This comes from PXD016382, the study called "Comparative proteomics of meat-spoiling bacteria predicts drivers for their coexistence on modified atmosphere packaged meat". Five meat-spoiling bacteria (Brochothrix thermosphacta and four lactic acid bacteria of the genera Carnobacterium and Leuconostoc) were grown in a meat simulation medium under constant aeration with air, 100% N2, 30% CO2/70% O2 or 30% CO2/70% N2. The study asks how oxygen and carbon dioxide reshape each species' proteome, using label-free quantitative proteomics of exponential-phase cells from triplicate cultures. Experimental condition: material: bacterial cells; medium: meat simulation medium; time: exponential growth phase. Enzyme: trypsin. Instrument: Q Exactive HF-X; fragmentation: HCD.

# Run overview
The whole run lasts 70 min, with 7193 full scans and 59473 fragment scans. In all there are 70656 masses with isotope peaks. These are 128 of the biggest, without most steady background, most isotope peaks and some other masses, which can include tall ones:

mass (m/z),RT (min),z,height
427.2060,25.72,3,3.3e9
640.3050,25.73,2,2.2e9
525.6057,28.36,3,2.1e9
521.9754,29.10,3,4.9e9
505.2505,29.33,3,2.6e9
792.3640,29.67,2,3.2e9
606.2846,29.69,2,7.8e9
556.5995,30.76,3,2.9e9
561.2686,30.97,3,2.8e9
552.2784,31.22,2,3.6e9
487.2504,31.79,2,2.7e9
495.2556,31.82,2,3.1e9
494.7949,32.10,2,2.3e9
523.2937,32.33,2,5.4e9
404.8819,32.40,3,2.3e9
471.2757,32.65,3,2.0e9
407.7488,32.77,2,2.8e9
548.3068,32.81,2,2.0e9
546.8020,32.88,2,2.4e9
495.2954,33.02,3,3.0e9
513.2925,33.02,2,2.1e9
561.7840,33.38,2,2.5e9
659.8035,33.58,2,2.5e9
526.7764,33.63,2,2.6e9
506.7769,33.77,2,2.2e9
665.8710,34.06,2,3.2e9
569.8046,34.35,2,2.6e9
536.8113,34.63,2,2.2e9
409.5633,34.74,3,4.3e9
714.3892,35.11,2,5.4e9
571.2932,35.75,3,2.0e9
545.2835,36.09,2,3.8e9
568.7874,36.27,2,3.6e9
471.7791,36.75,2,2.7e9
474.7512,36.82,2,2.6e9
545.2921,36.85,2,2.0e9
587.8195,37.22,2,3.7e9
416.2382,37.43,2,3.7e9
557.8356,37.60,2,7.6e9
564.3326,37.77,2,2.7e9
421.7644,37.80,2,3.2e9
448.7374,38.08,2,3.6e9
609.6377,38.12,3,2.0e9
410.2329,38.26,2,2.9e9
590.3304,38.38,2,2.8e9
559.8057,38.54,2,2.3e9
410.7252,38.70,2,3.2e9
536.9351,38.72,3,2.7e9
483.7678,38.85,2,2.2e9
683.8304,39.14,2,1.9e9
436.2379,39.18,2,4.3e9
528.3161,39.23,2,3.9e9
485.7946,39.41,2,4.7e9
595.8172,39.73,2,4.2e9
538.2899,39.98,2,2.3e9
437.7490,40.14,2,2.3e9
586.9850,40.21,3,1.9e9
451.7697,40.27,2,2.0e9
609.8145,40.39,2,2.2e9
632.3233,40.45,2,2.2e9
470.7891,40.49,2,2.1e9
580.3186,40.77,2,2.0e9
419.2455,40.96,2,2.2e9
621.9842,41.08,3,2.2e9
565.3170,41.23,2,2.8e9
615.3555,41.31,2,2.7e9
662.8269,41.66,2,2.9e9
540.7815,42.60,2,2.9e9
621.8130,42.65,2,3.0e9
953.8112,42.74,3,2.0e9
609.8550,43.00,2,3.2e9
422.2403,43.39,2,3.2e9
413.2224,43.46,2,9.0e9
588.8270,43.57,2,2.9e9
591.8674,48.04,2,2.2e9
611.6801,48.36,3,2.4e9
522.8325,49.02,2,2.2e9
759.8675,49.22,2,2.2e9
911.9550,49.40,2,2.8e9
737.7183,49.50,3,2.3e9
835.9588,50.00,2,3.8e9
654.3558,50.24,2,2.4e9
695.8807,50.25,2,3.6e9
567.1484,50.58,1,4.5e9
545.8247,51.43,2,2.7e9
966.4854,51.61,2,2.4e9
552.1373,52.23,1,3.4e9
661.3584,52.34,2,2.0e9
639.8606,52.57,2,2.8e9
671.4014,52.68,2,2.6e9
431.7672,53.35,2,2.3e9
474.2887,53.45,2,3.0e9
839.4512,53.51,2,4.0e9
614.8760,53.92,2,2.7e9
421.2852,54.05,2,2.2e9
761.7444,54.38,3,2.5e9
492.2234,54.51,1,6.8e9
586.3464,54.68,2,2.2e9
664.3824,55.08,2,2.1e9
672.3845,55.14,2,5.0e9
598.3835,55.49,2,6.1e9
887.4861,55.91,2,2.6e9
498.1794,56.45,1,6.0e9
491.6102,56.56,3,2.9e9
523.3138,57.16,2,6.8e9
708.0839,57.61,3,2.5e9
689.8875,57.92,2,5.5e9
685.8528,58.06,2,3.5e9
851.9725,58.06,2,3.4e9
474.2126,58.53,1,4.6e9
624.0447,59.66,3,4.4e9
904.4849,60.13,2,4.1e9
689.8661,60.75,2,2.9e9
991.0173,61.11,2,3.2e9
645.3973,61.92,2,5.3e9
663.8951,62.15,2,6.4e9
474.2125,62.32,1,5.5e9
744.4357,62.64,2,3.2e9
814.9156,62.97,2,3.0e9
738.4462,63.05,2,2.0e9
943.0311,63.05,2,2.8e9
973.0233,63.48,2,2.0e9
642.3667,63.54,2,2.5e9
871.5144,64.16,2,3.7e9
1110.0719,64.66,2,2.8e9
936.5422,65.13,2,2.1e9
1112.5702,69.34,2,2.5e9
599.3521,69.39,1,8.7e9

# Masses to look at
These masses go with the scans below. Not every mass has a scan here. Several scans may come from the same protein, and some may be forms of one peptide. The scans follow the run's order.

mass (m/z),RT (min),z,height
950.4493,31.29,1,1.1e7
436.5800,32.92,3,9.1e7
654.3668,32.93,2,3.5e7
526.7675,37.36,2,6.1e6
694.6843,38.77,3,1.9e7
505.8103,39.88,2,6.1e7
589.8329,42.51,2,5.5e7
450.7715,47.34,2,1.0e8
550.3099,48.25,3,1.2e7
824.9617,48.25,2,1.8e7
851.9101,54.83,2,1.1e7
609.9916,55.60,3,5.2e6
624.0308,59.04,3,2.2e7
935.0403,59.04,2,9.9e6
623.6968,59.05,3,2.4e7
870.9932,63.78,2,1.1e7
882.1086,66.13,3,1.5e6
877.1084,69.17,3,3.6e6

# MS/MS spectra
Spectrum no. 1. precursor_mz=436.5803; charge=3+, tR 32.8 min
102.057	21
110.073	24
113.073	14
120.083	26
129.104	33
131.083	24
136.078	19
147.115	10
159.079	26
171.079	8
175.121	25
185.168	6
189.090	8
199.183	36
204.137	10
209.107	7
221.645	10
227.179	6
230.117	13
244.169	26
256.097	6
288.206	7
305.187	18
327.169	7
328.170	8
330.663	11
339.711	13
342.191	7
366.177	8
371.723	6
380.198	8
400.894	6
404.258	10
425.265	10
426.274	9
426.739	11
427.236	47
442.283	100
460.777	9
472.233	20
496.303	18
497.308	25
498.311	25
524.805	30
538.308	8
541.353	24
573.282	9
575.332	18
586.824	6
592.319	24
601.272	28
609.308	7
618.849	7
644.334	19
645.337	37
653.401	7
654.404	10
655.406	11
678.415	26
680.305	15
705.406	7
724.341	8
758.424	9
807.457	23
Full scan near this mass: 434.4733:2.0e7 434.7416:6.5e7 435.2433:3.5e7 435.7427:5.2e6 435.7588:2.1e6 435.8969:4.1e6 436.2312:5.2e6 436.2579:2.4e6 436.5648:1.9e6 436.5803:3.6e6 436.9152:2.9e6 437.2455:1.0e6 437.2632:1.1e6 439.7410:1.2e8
Assignments:
- y1, 175.121
- y4, 442.283
- y4^2, 221.645
- y5, 541.353
- y6, 678.415
- y6^2, 339.711
- y7, 807.457
- y8^2, 460.777
- y10^2, 524.805
- y11^2, 575.332
- y12^2, 618.849
- b2, 159.079
- a2, 131.083
- TGA internal, 230.117
- IEH internal, 380.198
- Imm-E, 102.057
- Imm-H, 110.073
Peptide call: ASTGAIEHVPVAR [0.99]
Probably co-isolated: RGSNGELGMVTGK/3 at m/z 435.90, with y1 147.115, y2 204.137, y3 305.187, y4 404.258, b5 472.233, y6 592.319, y7 705.406

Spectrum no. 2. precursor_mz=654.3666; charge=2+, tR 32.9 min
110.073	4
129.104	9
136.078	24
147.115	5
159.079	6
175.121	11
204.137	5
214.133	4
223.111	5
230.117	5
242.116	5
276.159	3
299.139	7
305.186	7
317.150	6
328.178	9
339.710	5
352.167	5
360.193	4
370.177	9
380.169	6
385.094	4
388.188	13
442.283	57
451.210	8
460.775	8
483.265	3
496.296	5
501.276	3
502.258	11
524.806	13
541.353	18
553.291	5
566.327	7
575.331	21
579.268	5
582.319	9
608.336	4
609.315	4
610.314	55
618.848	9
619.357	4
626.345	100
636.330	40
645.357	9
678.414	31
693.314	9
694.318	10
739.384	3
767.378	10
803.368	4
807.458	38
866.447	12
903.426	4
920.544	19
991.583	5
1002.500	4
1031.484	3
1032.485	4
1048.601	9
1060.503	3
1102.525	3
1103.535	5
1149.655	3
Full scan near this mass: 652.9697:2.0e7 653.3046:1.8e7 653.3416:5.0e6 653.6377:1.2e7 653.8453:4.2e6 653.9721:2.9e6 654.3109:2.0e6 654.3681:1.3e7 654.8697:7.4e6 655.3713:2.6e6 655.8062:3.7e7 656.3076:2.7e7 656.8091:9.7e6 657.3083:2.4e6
The same neutral mass as scan 1, in a different charge state and at about the same time. Recurring here: that scan's y5, y6, y6^2, y7, y8^2, y10^2, y11^2 and y12^2.
Assignments:
- y1, 175.121
- y4, 442.283
- y5, 541.353
- y6, 678.414
- y6^2, 339.710
- y7, 807.458
- y8, 920.544
- y8^2, 460.775
- y9, 991.583
- y9^2, 496.296
- y10, 1048.601
- y10^2, 524.806
- y11, 1149.655
- y11^2, 575.331
- y12^2, 618.848
- b2, 159.079
- b4, 317.150
- b5, 388.188
- b6, 501.276
- b8, 767.378
- b9, 866.447
- y11-H2O^2, 566.327
- b3-H2O, 242.116
- b4-H2O, 299.139
- b5-H2O, 370.177
- b6-H2O, 483.265
- a5, 360.193
- a8, 739.384
- precursor-H2O^2, 645.357
- TGA internal, 230.117
- Imm-H, 110.073
Peptide call: ASTGAIEHVPVAR [0.99]

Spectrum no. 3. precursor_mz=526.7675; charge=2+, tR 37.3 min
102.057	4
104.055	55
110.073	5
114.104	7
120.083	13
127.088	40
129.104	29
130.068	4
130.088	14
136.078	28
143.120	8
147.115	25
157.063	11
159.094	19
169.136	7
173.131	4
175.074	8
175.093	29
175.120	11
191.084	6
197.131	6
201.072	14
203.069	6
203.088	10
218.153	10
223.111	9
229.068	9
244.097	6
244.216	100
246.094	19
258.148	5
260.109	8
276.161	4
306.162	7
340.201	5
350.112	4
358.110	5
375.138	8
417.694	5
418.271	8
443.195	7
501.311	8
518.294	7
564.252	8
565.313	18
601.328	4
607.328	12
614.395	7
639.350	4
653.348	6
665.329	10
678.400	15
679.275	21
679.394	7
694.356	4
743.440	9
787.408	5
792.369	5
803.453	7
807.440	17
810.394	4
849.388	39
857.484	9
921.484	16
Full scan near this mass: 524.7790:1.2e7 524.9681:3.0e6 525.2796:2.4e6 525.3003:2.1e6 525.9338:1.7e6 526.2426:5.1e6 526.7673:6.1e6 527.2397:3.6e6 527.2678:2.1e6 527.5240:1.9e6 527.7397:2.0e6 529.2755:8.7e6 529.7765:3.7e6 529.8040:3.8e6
Assignments:
- y1, 147.115
- y2, 218.153
- y4, 418.271
- y5, 565.313
- y6, 678.400
- y7, 807.440
- y8, 921.484
- b2, 246.094
- b3, 375.138
- y1-H2O, 129.104
- y1-NH3, 130.088
- y5-CH4SO, 501.311
- y6-CH4SO, 614.395
- y7-CH4SO, 743.440
- y8-CH4SO, 857.484
- b2-NH3, 229.068
- b3-NH3, 358.110
- Imm-E, 102.057
- Imm-M, 104.055
Peptide call: MNEIM(ox)SLAK [0.99]
Probably co-isolated: AMGIDEEMR/2 at m/z 526.24, with y1 175.120, b2 203.088, b3 260.109, y2 306.162, y4 564.252, y6 792.369, y7 849.388

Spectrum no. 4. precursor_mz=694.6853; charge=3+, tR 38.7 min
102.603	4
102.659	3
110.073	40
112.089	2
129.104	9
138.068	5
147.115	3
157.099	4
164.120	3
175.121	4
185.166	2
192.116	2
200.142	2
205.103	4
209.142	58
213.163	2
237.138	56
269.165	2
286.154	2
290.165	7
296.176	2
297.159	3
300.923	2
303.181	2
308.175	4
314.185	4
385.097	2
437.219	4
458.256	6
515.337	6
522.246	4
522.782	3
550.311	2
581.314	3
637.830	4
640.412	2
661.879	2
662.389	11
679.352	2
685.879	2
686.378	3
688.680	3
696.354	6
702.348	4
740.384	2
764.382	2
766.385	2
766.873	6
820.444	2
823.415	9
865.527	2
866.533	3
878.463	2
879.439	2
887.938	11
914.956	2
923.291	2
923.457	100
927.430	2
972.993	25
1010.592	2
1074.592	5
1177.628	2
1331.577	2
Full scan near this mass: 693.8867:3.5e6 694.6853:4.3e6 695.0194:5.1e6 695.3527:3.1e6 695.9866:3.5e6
Assignments:
- y1, 175.121
- y3, 303.181
- y5, 515.337
- y8^2, 458.256
- y9^2, 522.782
- y11^2, 637.830
- y12^2, 702.348
- y13^2, 766.873
- y14^2, 823.415
- y15^2, 887.938
- y16^2, 923.457
- y17^2, 972.993
- b2, 237.138
- b3, 308.175
- b4, 437.219
- b6, 679.352
- y3-NH3, 286.154
- b3-H2O, 290.165
- a2, 209.142
- precursor-H2O^3, 688.680
- LV-CO internal, 185.166
- LV internal, 213.163
- Imm-H, 110.073
- Imm-R-NH3, 112.089
Peptide call: HVAEIEETEEERDLVAGR [0.99]
Probably co-isolated: KANPVILEPMM(ox)K/2 at m/z 693.89, with y1 147.115, b2 200.142, b3 314.185, y4 522.246, y6 764.382, b8 865.527

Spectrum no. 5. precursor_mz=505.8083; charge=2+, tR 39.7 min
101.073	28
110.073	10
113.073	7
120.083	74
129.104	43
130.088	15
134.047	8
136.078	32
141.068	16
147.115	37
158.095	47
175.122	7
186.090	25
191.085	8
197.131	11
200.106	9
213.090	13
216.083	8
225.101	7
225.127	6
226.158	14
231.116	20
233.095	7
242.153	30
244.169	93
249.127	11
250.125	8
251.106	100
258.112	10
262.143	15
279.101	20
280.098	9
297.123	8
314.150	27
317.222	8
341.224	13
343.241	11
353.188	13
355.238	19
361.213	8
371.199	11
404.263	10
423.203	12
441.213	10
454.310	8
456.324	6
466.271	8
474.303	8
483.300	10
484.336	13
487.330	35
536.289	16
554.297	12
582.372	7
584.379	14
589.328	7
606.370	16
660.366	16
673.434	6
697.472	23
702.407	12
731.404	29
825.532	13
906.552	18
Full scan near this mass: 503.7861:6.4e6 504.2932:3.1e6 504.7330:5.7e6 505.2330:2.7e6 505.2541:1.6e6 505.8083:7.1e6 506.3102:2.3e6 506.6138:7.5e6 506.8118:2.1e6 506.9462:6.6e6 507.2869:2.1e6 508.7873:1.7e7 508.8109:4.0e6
Assignments:
- y1, 147.115
- y2, 244.169
- y3, 343.241
- y4, 456.324
- y5, 584.379
- y6, 697.472
- y7, 825.532
- b2, 186.090
- b3, 314.150
- y1-H2O, 129.104
- y1-NH3, 130.088
- y2-H2O, 226.158
- b3-NH3, 297.123
- a2, 158.095
- QLV internal, 341.224
- IQL internal, 355.238
- IQLV internal, 454.310
- QIQL internal, 483.300
- Imm-Q, 101.073
Peptide call: NAQIQLVPK [0.99]
Probably co-isolated: DYAADLVDK/2 at m/z 505.25, with y2 262.143, b2 279.101, y3 361.213, y5 589.328, y6 660.366, y7 731.404

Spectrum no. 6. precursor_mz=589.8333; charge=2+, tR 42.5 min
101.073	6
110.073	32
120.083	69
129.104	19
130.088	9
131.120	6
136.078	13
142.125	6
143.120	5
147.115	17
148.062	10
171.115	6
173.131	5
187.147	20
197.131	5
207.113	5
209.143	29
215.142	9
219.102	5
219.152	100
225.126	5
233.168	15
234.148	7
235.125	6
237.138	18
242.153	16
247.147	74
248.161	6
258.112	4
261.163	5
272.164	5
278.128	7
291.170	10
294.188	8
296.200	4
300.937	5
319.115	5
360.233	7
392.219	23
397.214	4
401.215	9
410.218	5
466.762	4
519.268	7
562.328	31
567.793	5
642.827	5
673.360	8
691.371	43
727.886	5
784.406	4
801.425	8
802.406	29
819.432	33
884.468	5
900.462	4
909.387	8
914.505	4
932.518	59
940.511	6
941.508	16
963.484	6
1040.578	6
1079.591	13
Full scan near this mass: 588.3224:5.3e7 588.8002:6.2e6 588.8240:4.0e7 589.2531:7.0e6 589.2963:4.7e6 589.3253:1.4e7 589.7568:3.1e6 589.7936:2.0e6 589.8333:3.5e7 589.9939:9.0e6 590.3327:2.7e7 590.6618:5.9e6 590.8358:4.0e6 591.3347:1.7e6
Assignments:
- y1, 147.115
- y2, 234.148
- y3, 291.170
- y4, 392.219
- y6, 562.328
- y7, 691.371
- y8, 819.432
- y8^2, 410.218
- y9, 932.518
- y9^2, 466.762
- y10, 1079.591
- b2, 247.147
- b3, 360.233
- y1-H2O, 129.104
- y1-NH3, 130.088
- y7-H2O, 673.360
- y8-H2O, 801.425
- y8-NH3, 802.406
- y8-H2O^2, 401.215
- y9-H2O, 914.505
- a2, 219.152
- GL-CO internal, 143.120
- GL internal, 171.115
- LT-CO internal, 187.147
- LT-H2O internal, 197.131
- LT internal, 215.142
- FL-CO internal, 233.168
- LQ internal, 242.153
- QE internal, 258.112
- FL internal, 261.163
- GLT internal, 272.164
- Imm-Q, 101.073
- Imm-F, 120.083
Peptide call: VFLQEGLTGSK [0.99]

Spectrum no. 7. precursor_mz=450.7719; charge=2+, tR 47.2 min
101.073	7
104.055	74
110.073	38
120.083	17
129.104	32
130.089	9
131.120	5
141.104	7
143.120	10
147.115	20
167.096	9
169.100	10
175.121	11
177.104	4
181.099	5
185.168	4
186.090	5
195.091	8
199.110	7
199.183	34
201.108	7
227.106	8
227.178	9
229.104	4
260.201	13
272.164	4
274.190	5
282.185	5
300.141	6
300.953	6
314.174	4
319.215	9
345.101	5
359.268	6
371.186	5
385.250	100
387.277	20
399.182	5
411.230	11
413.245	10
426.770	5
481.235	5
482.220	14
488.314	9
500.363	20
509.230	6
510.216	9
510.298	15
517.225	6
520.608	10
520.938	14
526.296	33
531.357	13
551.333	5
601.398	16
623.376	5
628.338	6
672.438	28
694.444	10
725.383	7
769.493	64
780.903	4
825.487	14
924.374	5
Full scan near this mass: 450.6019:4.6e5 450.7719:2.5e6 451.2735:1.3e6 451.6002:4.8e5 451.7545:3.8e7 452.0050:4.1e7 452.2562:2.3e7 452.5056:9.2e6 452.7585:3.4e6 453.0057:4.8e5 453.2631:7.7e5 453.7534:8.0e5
Assignments:
- y1, 147.115
- y2, 260.201
- y3, 359.268
- y4, 488.314
- y5, 601.398
- y6, 672.438
- y7, 769.493
- y7^2, 385.250
- b2, 229.104
- b3, 300.141
- y1-H2O, 129.104
- y1-NH3, 130.089
- a2, 201.108
- PA-CO internal, 141.104
- PA internal, 169.100
- PAI internal, 282.185
- AIE internal, 314.174
- PAIE internal, 411.230
- AIEV internal, 413.245
- PAIEV internal, 510.298
- Imm-M, 104.055
Peptide call: MPAIEVLK [0.99]
Probably co-isolated: LLQGFGHPEMGHILVR/4 at m/z 451.75, with y1 175.121, b2 227.178, y2 274.190, y3 387.277, y4 500.363, y6 694.444, y7 825.487

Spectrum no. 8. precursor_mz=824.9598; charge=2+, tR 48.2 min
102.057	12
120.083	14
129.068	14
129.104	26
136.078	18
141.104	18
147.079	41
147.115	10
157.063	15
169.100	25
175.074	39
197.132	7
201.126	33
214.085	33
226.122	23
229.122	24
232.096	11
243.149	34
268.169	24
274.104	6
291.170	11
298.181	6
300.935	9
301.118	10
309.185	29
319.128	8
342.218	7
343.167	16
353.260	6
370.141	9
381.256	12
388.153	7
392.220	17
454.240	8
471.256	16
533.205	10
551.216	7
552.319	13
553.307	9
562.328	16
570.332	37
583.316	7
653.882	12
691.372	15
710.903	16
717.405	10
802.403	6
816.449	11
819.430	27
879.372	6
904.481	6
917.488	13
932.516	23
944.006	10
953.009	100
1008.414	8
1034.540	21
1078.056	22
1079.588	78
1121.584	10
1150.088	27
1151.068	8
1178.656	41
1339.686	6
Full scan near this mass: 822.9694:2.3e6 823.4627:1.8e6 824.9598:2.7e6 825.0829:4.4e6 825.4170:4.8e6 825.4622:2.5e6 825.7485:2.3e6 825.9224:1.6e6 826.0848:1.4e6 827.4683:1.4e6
Relative to scan 6, this peptide measures about 470.25 Da heavier. The peaks in common include that scan's y1, y3, y4, y6, y7, y8, y9 and y10. Moved by the same mass: scan 6's b2 to 717.405 (b6 here).
Assignments:
- y1, 147.115
- y3, 291.170
- y4, 392.220
- y6, 562.328
- y7, 691.372
- y8, 819.430
- y9, 932.516
- y10, 1079.588
- y11, 1178.656
- y12^2, 653.882
- y13^2, 710.903
- b2, 229.122
- b3, 343.167
- b5, 570.332
- b6, 717.405
- y1-H2O, 129.104
- y8-NH3, 802.403
- b4-NH3, 454.240
- b5-H2O, 552.319
- b5-NH3, 553.307
- a2, 201.126
- precursor-NH3^2, 816.449
- NKV internal, 342.218
- Imm-E, 102.057
- Imm-F, 120.083
Peptide call: DINKVFLQEGLTGSK [0.99]

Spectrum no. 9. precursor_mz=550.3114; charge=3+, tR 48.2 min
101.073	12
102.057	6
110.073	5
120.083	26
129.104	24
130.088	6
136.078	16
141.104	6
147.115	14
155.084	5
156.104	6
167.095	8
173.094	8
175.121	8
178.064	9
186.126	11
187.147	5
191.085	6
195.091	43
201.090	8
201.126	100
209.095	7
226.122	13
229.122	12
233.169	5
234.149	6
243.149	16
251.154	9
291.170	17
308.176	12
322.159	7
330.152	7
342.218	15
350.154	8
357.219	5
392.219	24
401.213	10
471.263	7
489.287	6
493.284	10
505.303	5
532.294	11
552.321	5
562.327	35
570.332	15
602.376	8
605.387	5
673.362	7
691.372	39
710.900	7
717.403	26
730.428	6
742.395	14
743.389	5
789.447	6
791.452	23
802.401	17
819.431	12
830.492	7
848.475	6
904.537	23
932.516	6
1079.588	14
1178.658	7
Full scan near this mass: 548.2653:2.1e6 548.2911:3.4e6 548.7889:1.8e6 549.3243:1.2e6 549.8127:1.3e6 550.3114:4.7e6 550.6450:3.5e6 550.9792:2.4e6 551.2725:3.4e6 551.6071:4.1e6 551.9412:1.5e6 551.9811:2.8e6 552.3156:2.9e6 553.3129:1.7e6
Same neutral mass as scan 8, in a different charge state and at about the same time. The peaks in common include scan 8's y4, y6, y7, y8, y9, y10, y11 and y13^2.
Assignments:
- y1, 147.115
- y2, 234.149
- y3, 291.170
- y4, 392.219
- y5, 505.303
- y6, 562.327
- y7, 691.372
- y8, 819.431
- y9, 932.516
- y10, 1079.588
- y11, 1178.658
- y13^2, 710.900
- b2, 229.122
- b4, 471.263
- b5, 570.332
- b6, 717.403
- b7, 830.492
- y1-H2O, 129.104
- y1-NH3, 130.088
- y7-H2O, 673.362
- y8-NH3, 802.401
- y8-H2O^2, 401.213
- b5-H2O, 552.321
- b14-NH3^2, 743.389
- a2, 201.126
- NK internal, 243.149
- NKV internal, 342.218
- NKVF internal, 489.287
- Imm-Q, 101.073
- Imm-E, 102.057
- Imm-F, 120.083
Peptide call: DINKVFLQEGLTGSK [0.99]

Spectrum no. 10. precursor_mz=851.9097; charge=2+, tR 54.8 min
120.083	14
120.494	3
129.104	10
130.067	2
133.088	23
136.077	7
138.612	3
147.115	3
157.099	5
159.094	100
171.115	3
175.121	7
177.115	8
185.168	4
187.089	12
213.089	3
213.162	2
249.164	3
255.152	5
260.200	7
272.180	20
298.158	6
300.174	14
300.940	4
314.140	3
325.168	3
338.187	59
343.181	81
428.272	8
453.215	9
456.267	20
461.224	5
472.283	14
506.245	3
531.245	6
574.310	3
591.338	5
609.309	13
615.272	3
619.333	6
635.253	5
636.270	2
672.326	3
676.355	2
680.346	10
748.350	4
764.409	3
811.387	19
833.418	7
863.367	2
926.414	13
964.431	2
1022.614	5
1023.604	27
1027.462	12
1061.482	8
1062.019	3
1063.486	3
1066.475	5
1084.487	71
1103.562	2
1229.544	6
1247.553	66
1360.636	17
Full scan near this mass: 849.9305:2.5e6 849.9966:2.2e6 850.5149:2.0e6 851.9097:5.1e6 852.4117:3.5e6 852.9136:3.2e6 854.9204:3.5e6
Assignments:
- y1, 175.121
- y2, 338.187
- y3, 453.215
- y5, 609.309
- y6, 680.346
- y7, 811.387
- y8, 926.414
- y9, 1027.462
- y10, 1084.487
- y11, 1247.553
- y12, 1360.636
- b2, 157.099
- b3, 343.181
- b4, 456.267
- b5, 619.333
- b6, 676.355
- y10-H2O, 1066.475
- y11-H2O, 1229.544
- y11-H2O^2, 615.272
- b3-H2O, 325.168
- a2, 129.104
- a4, 428.272
- a5, 591.338
- WL-CO internal, 272.180
- WL internal, 300.174
- Imm-Y, 136.077
- Imm-W, 159.094
Peptide call: GVWLYGTDMAGVDYR [0.99]

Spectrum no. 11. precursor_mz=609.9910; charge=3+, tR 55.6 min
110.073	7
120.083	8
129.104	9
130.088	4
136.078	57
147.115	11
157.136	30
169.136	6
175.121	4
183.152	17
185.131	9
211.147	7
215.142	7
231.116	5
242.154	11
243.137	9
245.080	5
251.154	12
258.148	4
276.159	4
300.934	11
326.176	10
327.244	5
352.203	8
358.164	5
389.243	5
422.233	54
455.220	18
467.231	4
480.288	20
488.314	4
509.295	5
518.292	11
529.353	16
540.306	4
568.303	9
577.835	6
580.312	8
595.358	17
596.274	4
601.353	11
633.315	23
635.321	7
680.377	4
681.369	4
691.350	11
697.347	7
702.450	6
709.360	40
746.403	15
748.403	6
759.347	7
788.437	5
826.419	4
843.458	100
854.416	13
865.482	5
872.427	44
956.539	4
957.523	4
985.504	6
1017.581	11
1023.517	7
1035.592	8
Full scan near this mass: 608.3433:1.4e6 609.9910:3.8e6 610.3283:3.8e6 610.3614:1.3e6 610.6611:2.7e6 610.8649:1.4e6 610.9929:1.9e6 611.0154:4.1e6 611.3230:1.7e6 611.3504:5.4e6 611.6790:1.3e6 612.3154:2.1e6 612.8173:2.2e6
Assignments:
- y1, 147.115
- y2, 276.159
- y3, 389.243
- y4, 518.292
- y5, 633.315
- y6, 746.403
- y7, 843.458
- y7^2, 422.233
- y8, 956.539
- b2, 251.154
- b3, 352.203
- b5, 580.312
- b6, 709.360
- b7, 872.427
- b8, 985.504
- y1-H2O, 129.104
- y1-NH3, 130.088
- y2-H2O, 258.148
- b6-H2O, 691.350
- b7-H2O, 854.416
- a6, 681.369
- a8, 957.523
- LP-CO internal, 183.152
- LP internal, 211.147
- TL internal, 215.142
- EL internal, 243.137
- DE internal, 245.080
- PID internal, 326.176
- LDE internal, 358.164
- PIDE internal, 455.220
- HTLD internal, 467.231
- PIDEL internal, 568.303
- PIDELE internal, 697.347
- Imm-H, 110.073
- Imm-Y, 136.078
Peptide call: IHTLDEYLPIDELEK [0.99]

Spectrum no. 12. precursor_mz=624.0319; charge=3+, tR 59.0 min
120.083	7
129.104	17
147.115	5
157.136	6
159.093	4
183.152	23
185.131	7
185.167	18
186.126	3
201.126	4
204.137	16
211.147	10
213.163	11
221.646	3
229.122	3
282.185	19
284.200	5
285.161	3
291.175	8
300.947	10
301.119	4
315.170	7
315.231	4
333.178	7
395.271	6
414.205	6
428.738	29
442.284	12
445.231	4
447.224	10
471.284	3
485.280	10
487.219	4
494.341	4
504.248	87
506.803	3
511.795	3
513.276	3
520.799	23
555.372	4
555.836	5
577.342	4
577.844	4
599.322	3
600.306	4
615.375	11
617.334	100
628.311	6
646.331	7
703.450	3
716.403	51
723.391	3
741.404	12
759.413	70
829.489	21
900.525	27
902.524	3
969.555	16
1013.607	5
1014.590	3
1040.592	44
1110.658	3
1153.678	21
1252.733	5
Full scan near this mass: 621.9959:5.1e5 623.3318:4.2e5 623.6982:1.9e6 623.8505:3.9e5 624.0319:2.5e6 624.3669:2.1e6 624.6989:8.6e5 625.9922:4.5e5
Assignments:
- y1, 147.115
- y2, 204.137
- y3, 333.178
- y4, 447.224
- y5, 504.248
- y6, 617.334
- y7, 716.403
- y8, 829.489
- y9, 900.525
- y10, 1013.607
- y11, 1110.658
- y11^2, 555.836
- b5, 646.331
- b6, 759.413
- b7^2, 428.738
- b8, 969.555
- b8^2, 485.280
- b9, 1040.592
- b9^2, 520.799
- b10, 1153.678
- b10^2, 577.342
- y1-H2O, 129.104
- y2-H2O, 186.126
- y3-H2O, 315.170
- y5-NH3, 487.219
- y6-H2O, 599.322
- y6-NH3, 600.306
- b5-H2O, 628.311
- b6-H2O, 741.404
- b9-H2O^2, 511.795
- IA-CO internal, 157.136
- LP-CO internal, 183.152
- IA internal, 185.131
- LV-CO internal, 185.167
- LP internal, 211.147
- LV internal, 213.163
- PIA internal, 282.185
- ALV internal, 284.200
- IGN internal, 285.161
- GNE internal, 301.119
- LPIA internal, 395.271
- IGNE internal, 414.205
- PIALV internal, 494.341
- Imm-W, 159.093
- b10^2 13C, 577.844
Peptide call: KWETTLPIALVIGNEGK selected as M+1 [0.99]

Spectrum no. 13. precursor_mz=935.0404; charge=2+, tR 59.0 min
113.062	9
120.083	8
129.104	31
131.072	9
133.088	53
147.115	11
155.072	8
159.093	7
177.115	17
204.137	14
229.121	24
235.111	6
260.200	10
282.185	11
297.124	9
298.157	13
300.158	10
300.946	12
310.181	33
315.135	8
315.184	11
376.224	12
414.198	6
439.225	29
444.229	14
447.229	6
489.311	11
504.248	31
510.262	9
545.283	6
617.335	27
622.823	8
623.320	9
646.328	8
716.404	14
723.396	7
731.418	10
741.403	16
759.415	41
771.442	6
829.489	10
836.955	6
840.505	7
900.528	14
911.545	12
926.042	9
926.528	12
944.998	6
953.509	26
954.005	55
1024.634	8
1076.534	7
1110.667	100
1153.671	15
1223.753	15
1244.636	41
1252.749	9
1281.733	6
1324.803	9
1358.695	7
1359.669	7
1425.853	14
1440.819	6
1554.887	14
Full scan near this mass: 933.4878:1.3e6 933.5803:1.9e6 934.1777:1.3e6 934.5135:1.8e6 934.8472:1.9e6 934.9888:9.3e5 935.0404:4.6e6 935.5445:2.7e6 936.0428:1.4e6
Assignments:
- y1, 147.115
- y2, 204.137
- y4, 447.229
- y5, 504.248
- y6, 617.335
- y7, 716.404
- y8, 829.489
- y9, 900.528
- y11, 1110.667
- y12, 1223.753
- y13, 1324.803
- y14, 1425.853
- y15, 1554.887
- b2, 315.184
- b3, 444.229
- b4, 545.283
- b5, 646.328
- b6, 759.415
- b10, 1153.671
- b11, 1252.749
- y1-H2O, 129.104
- b2-NH3, 298.157
- b6-H2O, 741.403
- a6, 731.418
- precursor-H2O^2, 926.042
- precursor-NH3^2, 926.528
- PIA internal, 282.185
- Imm-W, 159.093
Peptide call: KWETTLPIALVIGNEGK [0.99]

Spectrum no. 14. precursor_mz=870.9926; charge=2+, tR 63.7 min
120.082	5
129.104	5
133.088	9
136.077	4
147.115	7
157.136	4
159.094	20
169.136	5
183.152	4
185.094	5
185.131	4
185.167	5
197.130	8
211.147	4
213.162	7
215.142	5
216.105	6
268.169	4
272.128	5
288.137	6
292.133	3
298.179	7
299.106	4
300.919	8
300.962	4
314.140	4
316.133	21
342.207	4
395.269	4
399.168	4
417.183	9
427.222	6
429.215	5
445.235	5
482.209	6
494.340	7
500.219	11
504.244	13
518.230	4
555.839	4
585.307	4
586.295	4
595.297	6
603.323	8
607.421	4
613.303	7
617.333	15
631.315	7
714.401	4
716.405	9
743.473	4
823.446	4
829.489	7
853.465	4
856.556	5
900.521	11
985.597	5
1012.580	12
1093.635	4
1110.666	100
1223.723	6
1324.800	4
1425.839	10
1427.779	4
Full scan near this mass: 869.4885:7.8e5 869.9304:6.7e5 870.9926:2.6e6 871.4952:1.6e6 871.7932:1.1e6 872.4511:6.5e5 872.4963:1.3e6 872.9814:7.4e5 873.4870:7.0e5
Against scan 13, the neutral mass is about 128.10 Da lighter. Shared peaks include that scan's y5, y6, y7, y8, y9, y11, y13 and y14. Shifted by that mass: scan 13's b3 to 316.133 (b2 here), b4 to 417.183 (b3 here), b5 to 518.230 (b4 here), b6 to 631.315 (b5 here).
Assignments:
- y1, 147.115
- y5, 504.244
- y6, 617.333
- y7, 716.405
- y8, 829.489
- y9, 900.521
- y11, 1110.666
- y11^2, 555.839
- y13, 1324.800
- y14, 1425.839
- b2, 316.133
- b3, 417.183
- b4, 518.230
- b5, 631.315
- y1-H2O, 129.104
- y4-H2O, 429.215
- y11-NH3, 1093.635
- b3-H2O, 399.168
- b4-H2O, 500.219
- b5-H2O, 613.303
- b7-H2O, 823.446
- a2, 288.137
- a5, 603.323
- IA-CO internal, 157.136
- LP-CO internal, 183.152
- IA internal, 185.131
- LV-CO internal, 185.167
- TL-H2O internal, 197.130
- LP internal, 211.147
- LV internal, 213.162
- TL internal, 215.142
- LPIA internal, 395.269
- ETTL internal, 445.235
- PIALV internal, 494.340
- PIALVI internal, 607.421
- Imm-W, 159.094
Peptide call: WETTLPIALVIGNEGK [0.99]

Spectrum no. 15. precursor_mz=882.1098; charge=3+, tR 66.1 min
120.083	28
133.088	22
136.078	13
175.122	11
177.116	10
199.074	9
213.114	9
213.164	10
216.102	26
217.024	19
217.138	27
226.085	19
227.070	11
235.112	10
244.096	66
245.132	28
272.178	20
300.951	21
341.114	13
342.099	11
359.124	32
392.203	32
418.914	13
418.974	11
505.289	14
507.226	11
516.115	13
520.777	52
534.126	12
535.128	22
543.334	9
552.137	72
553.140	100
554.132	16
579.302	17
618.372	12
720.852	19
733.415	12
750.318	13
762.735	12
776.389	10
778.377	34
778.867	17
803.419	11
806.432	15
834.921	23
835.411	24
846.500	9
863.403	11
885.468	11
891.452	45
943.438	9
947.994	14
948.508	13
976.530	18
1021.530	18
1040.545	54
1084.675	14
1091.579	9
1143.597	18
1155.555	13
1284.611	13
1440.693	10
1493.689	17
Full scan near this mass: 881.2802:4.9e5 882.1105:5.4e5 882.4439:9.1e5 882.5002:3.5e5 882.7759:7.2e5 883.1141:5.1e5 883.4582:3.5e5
Assignments:
- y1, 175.122
- y5, 579.302
- y7, 806.432
- y9, 1040.545
- y9^2, 520.777
- y10, 1155.555
- y11, 1284.611
- y13, 1440.693
- y13^2, 720.852
- y14^2, 778.377
- y15^2, 834.921
- y16^2, 891.452
- y17^2, 947.994
- y18^2, 1021.530
- y20^2, 1143.597
- y20^3, 762.735
- b2, 244.096
- b3, 359.124
- b6, 750.318
- b7, 863.403
- y10-CH4SO, 1091.579
- b2-H2O, 226.085
- b2-NH3, 227.070
- b3-H2O, 341.114
- b3-NH3, 342.099
- a2, 216.102
- a7, 835.411
- PF-CO internal, 217.138
- PF internal, 245.132
- PFF internal, 392.203
- PFFI internal, 505.289
- DPFF internal, 507.226
- PFFIL internal, 618.372
- Imm-F, 120.083
Peptide call: NEDPFFILLDGVEDPHNLGSIM(ox)R [0.99]

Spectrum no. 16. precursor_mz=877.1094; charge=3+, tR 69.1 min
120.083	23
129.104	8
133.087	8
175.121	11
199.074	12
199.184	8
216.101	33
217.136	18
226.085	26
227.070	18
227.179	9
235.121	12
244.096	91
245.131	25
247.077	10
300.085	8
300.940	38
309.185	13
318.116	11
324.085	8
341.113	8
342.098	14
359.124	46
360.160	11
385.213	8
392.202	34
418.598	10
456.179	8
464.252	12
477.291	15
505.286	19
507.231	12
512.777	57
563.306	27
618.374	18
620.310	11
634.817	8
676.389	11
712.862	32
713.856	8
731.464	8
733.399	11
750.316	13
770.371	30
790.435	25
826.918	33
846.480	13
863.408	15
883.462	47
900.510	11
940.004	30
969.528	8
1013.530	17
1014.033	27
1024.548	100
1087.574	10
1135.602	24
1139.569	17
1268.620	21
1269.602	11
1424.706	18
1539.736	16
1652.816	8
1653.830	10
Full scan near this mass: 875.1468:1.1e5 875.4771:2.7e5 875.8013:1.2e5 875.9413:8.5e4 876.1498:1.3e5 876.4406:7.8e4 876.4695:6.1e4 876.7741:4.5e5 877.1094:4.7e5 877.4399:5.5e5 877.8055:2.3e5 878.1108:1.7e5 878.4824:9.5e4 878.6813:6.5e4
Assignments:
- y1, 175.121
- y5, 563.306
- y6, 676.389
- y7, 790.435
- y8^2, 464.252
- y9, 1024.548
- y9^2, 512.777
- y10, 1139.569
- y11, 1268.620
- y11^2, 634.817
- y13, 1424.706
- y13^2, 712.862
- y14, 1539.736
- y14^2, 770.371
- y15, 1652.816
- y15^2, 826.918
- y16^2, 883.462
- y17^2, 940.004
- y18^2, 1013.530
- y20^2, 1135.602
- b2, 244.096
- b3, 359.124
- b4, 456.179
- b6, 750.316
- b7, 863.408
- y4-NH3^2, 245.131
- b2-H2O, 226.085
- b2-NH3, 227.070
- b3-H2O, 341.113
- b3-NH3, 342.098
- a2, 216.101
- IL-CO internal, 199.184
- IL internal, 227.179
- PH internal, 235.121
- DPF internal, 360.160
- LDGV internal, 385.213
- PFF internal, 392.202
- PFFI internal, 505.286
- DPFF internal, 507.231
- PFFIL internal, 618.374
- PFFILL internal, 731.464
- Imm-F, 120.083
- y18^2 13C, 1014.033
- y15 13C, 1653.830
Peptide call: NEDPFFILLDGVEDPHNLGSIMR selected as M+1 [0.99]

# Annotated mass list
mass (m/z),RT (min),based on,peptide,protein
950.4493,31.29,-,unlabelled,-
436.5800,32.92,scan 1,ASTGAIEHVPVAR,23S rRNA (Guanosine(2251)-2'-O)-methyltransferase RlmB (A0A2R7ZQY6)
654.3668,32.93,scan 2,ASTGAIEHVPVAR,23S rRNA (Guanosine(2251)-2'-O)-methyltransferase RlmB (A0A2R7ZQY6)
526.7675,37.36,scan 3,MNEIM(ox)SLAK,23S rRNA (Guanosine(2251)-2'-O)-methyltransferase RlmB (A0A2R7ZQY6)
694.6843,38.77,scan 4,HVAEIEETEEERDLVAGR,23S rRNA (Guanosine(2251)-2'-O)-methyltransferase RlmB (A0A2R7ZQY6)
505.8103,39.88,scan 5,NAQIQLVPK,23S rRNA (Guanosine(2251)-2'-O)-methyltransferase RlmB (A0A2R7ZQY6)
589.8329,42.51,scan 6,VFLQEGLTGSK,23S rRNA (Guanosine(2251)-2'-O)-methyltransferase RlmB (A0A2R7ZQY6)
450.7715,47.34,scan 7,MPAIEVLK,23S rRNA (Guanosine(2251)-2'-O)-methyltransferase RlmB (A0A2R7ZQY6)
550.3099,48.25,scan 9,DINKVFLQEGLTGSK,23S rRNA (Guanosine(2251)-2'-O)-methyltransferase RlmB (A0A2R7ZQY6)
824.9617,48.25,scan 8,DINKVFLQEGLTGSK,23S rRNA (Guanosine(2251)-2'-O)-methyltransferase RlmB (A0A2R7ZQY6)
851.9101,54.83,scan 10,GVWLYGTDMAGVDYR,23S rRNA (Guanosine(2251)-2'-O)-methyltransferase RlmB (A0A2R7ZQY6)
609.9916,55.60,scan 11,IHTLDEYLPIDELEK,M20/M25/M40 family metallo-hydrolase (A0AAW8RD56)
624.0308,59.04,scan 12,KWETTLPIALVIGNEGK selected as M+1,23S rRNA (Guanosine(2251)-2'-O)-methyltransferase RlmB (A0A2R7ZQY6)
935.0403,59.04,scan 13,KWETTLPIALVIGNEGK,23S rRNA (Guanosine(2251)-2'-O)-methyltransferase RlmB (A0A2R7ZQY6)
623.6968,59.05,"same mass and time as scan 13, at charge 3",KWETTLPIALVIGNEGK,23S rRNA (Guanosine(2251)-2'-O)-methyltransferase RlmB (A0A2R7ZQY6)
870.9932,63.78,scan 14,WETTLPIALVIGNEGK,23S rRNA (Guanosine(2251)-2'-O)-methyltransferase RlmB (A0A2R7ZQY6)
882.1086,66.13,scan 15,NEDPFFILLDGVEDPHNLGSIM(ox)R,23S rRNA (Guanosine(2251)-2'-O)-methyltransferase RlmB (A0A2R7ZQY6)
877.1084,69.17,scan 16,NEDPFFILLDGVEDPHNLGSIMR selected as M+1,23S rRNA (Guanosine(2251)-2'-O)-methyltransferase RlmB (A0A2R7ZQY6)

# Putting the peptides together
- Scans 1, 2, 3, 4, 5, 6, 7, 8, 9, 10, 12, 13, 14, 15 and 16: 11 peptides of 23S rRNA (Guanosine(2251)-2'-O)-methyltransferase RlmB (CKN69_03425, A0A2R7ZQY6). These scans cover residues 36-61, 65-88, 91-99, 137-159, 186-198 and 213-244 of its 289 residues.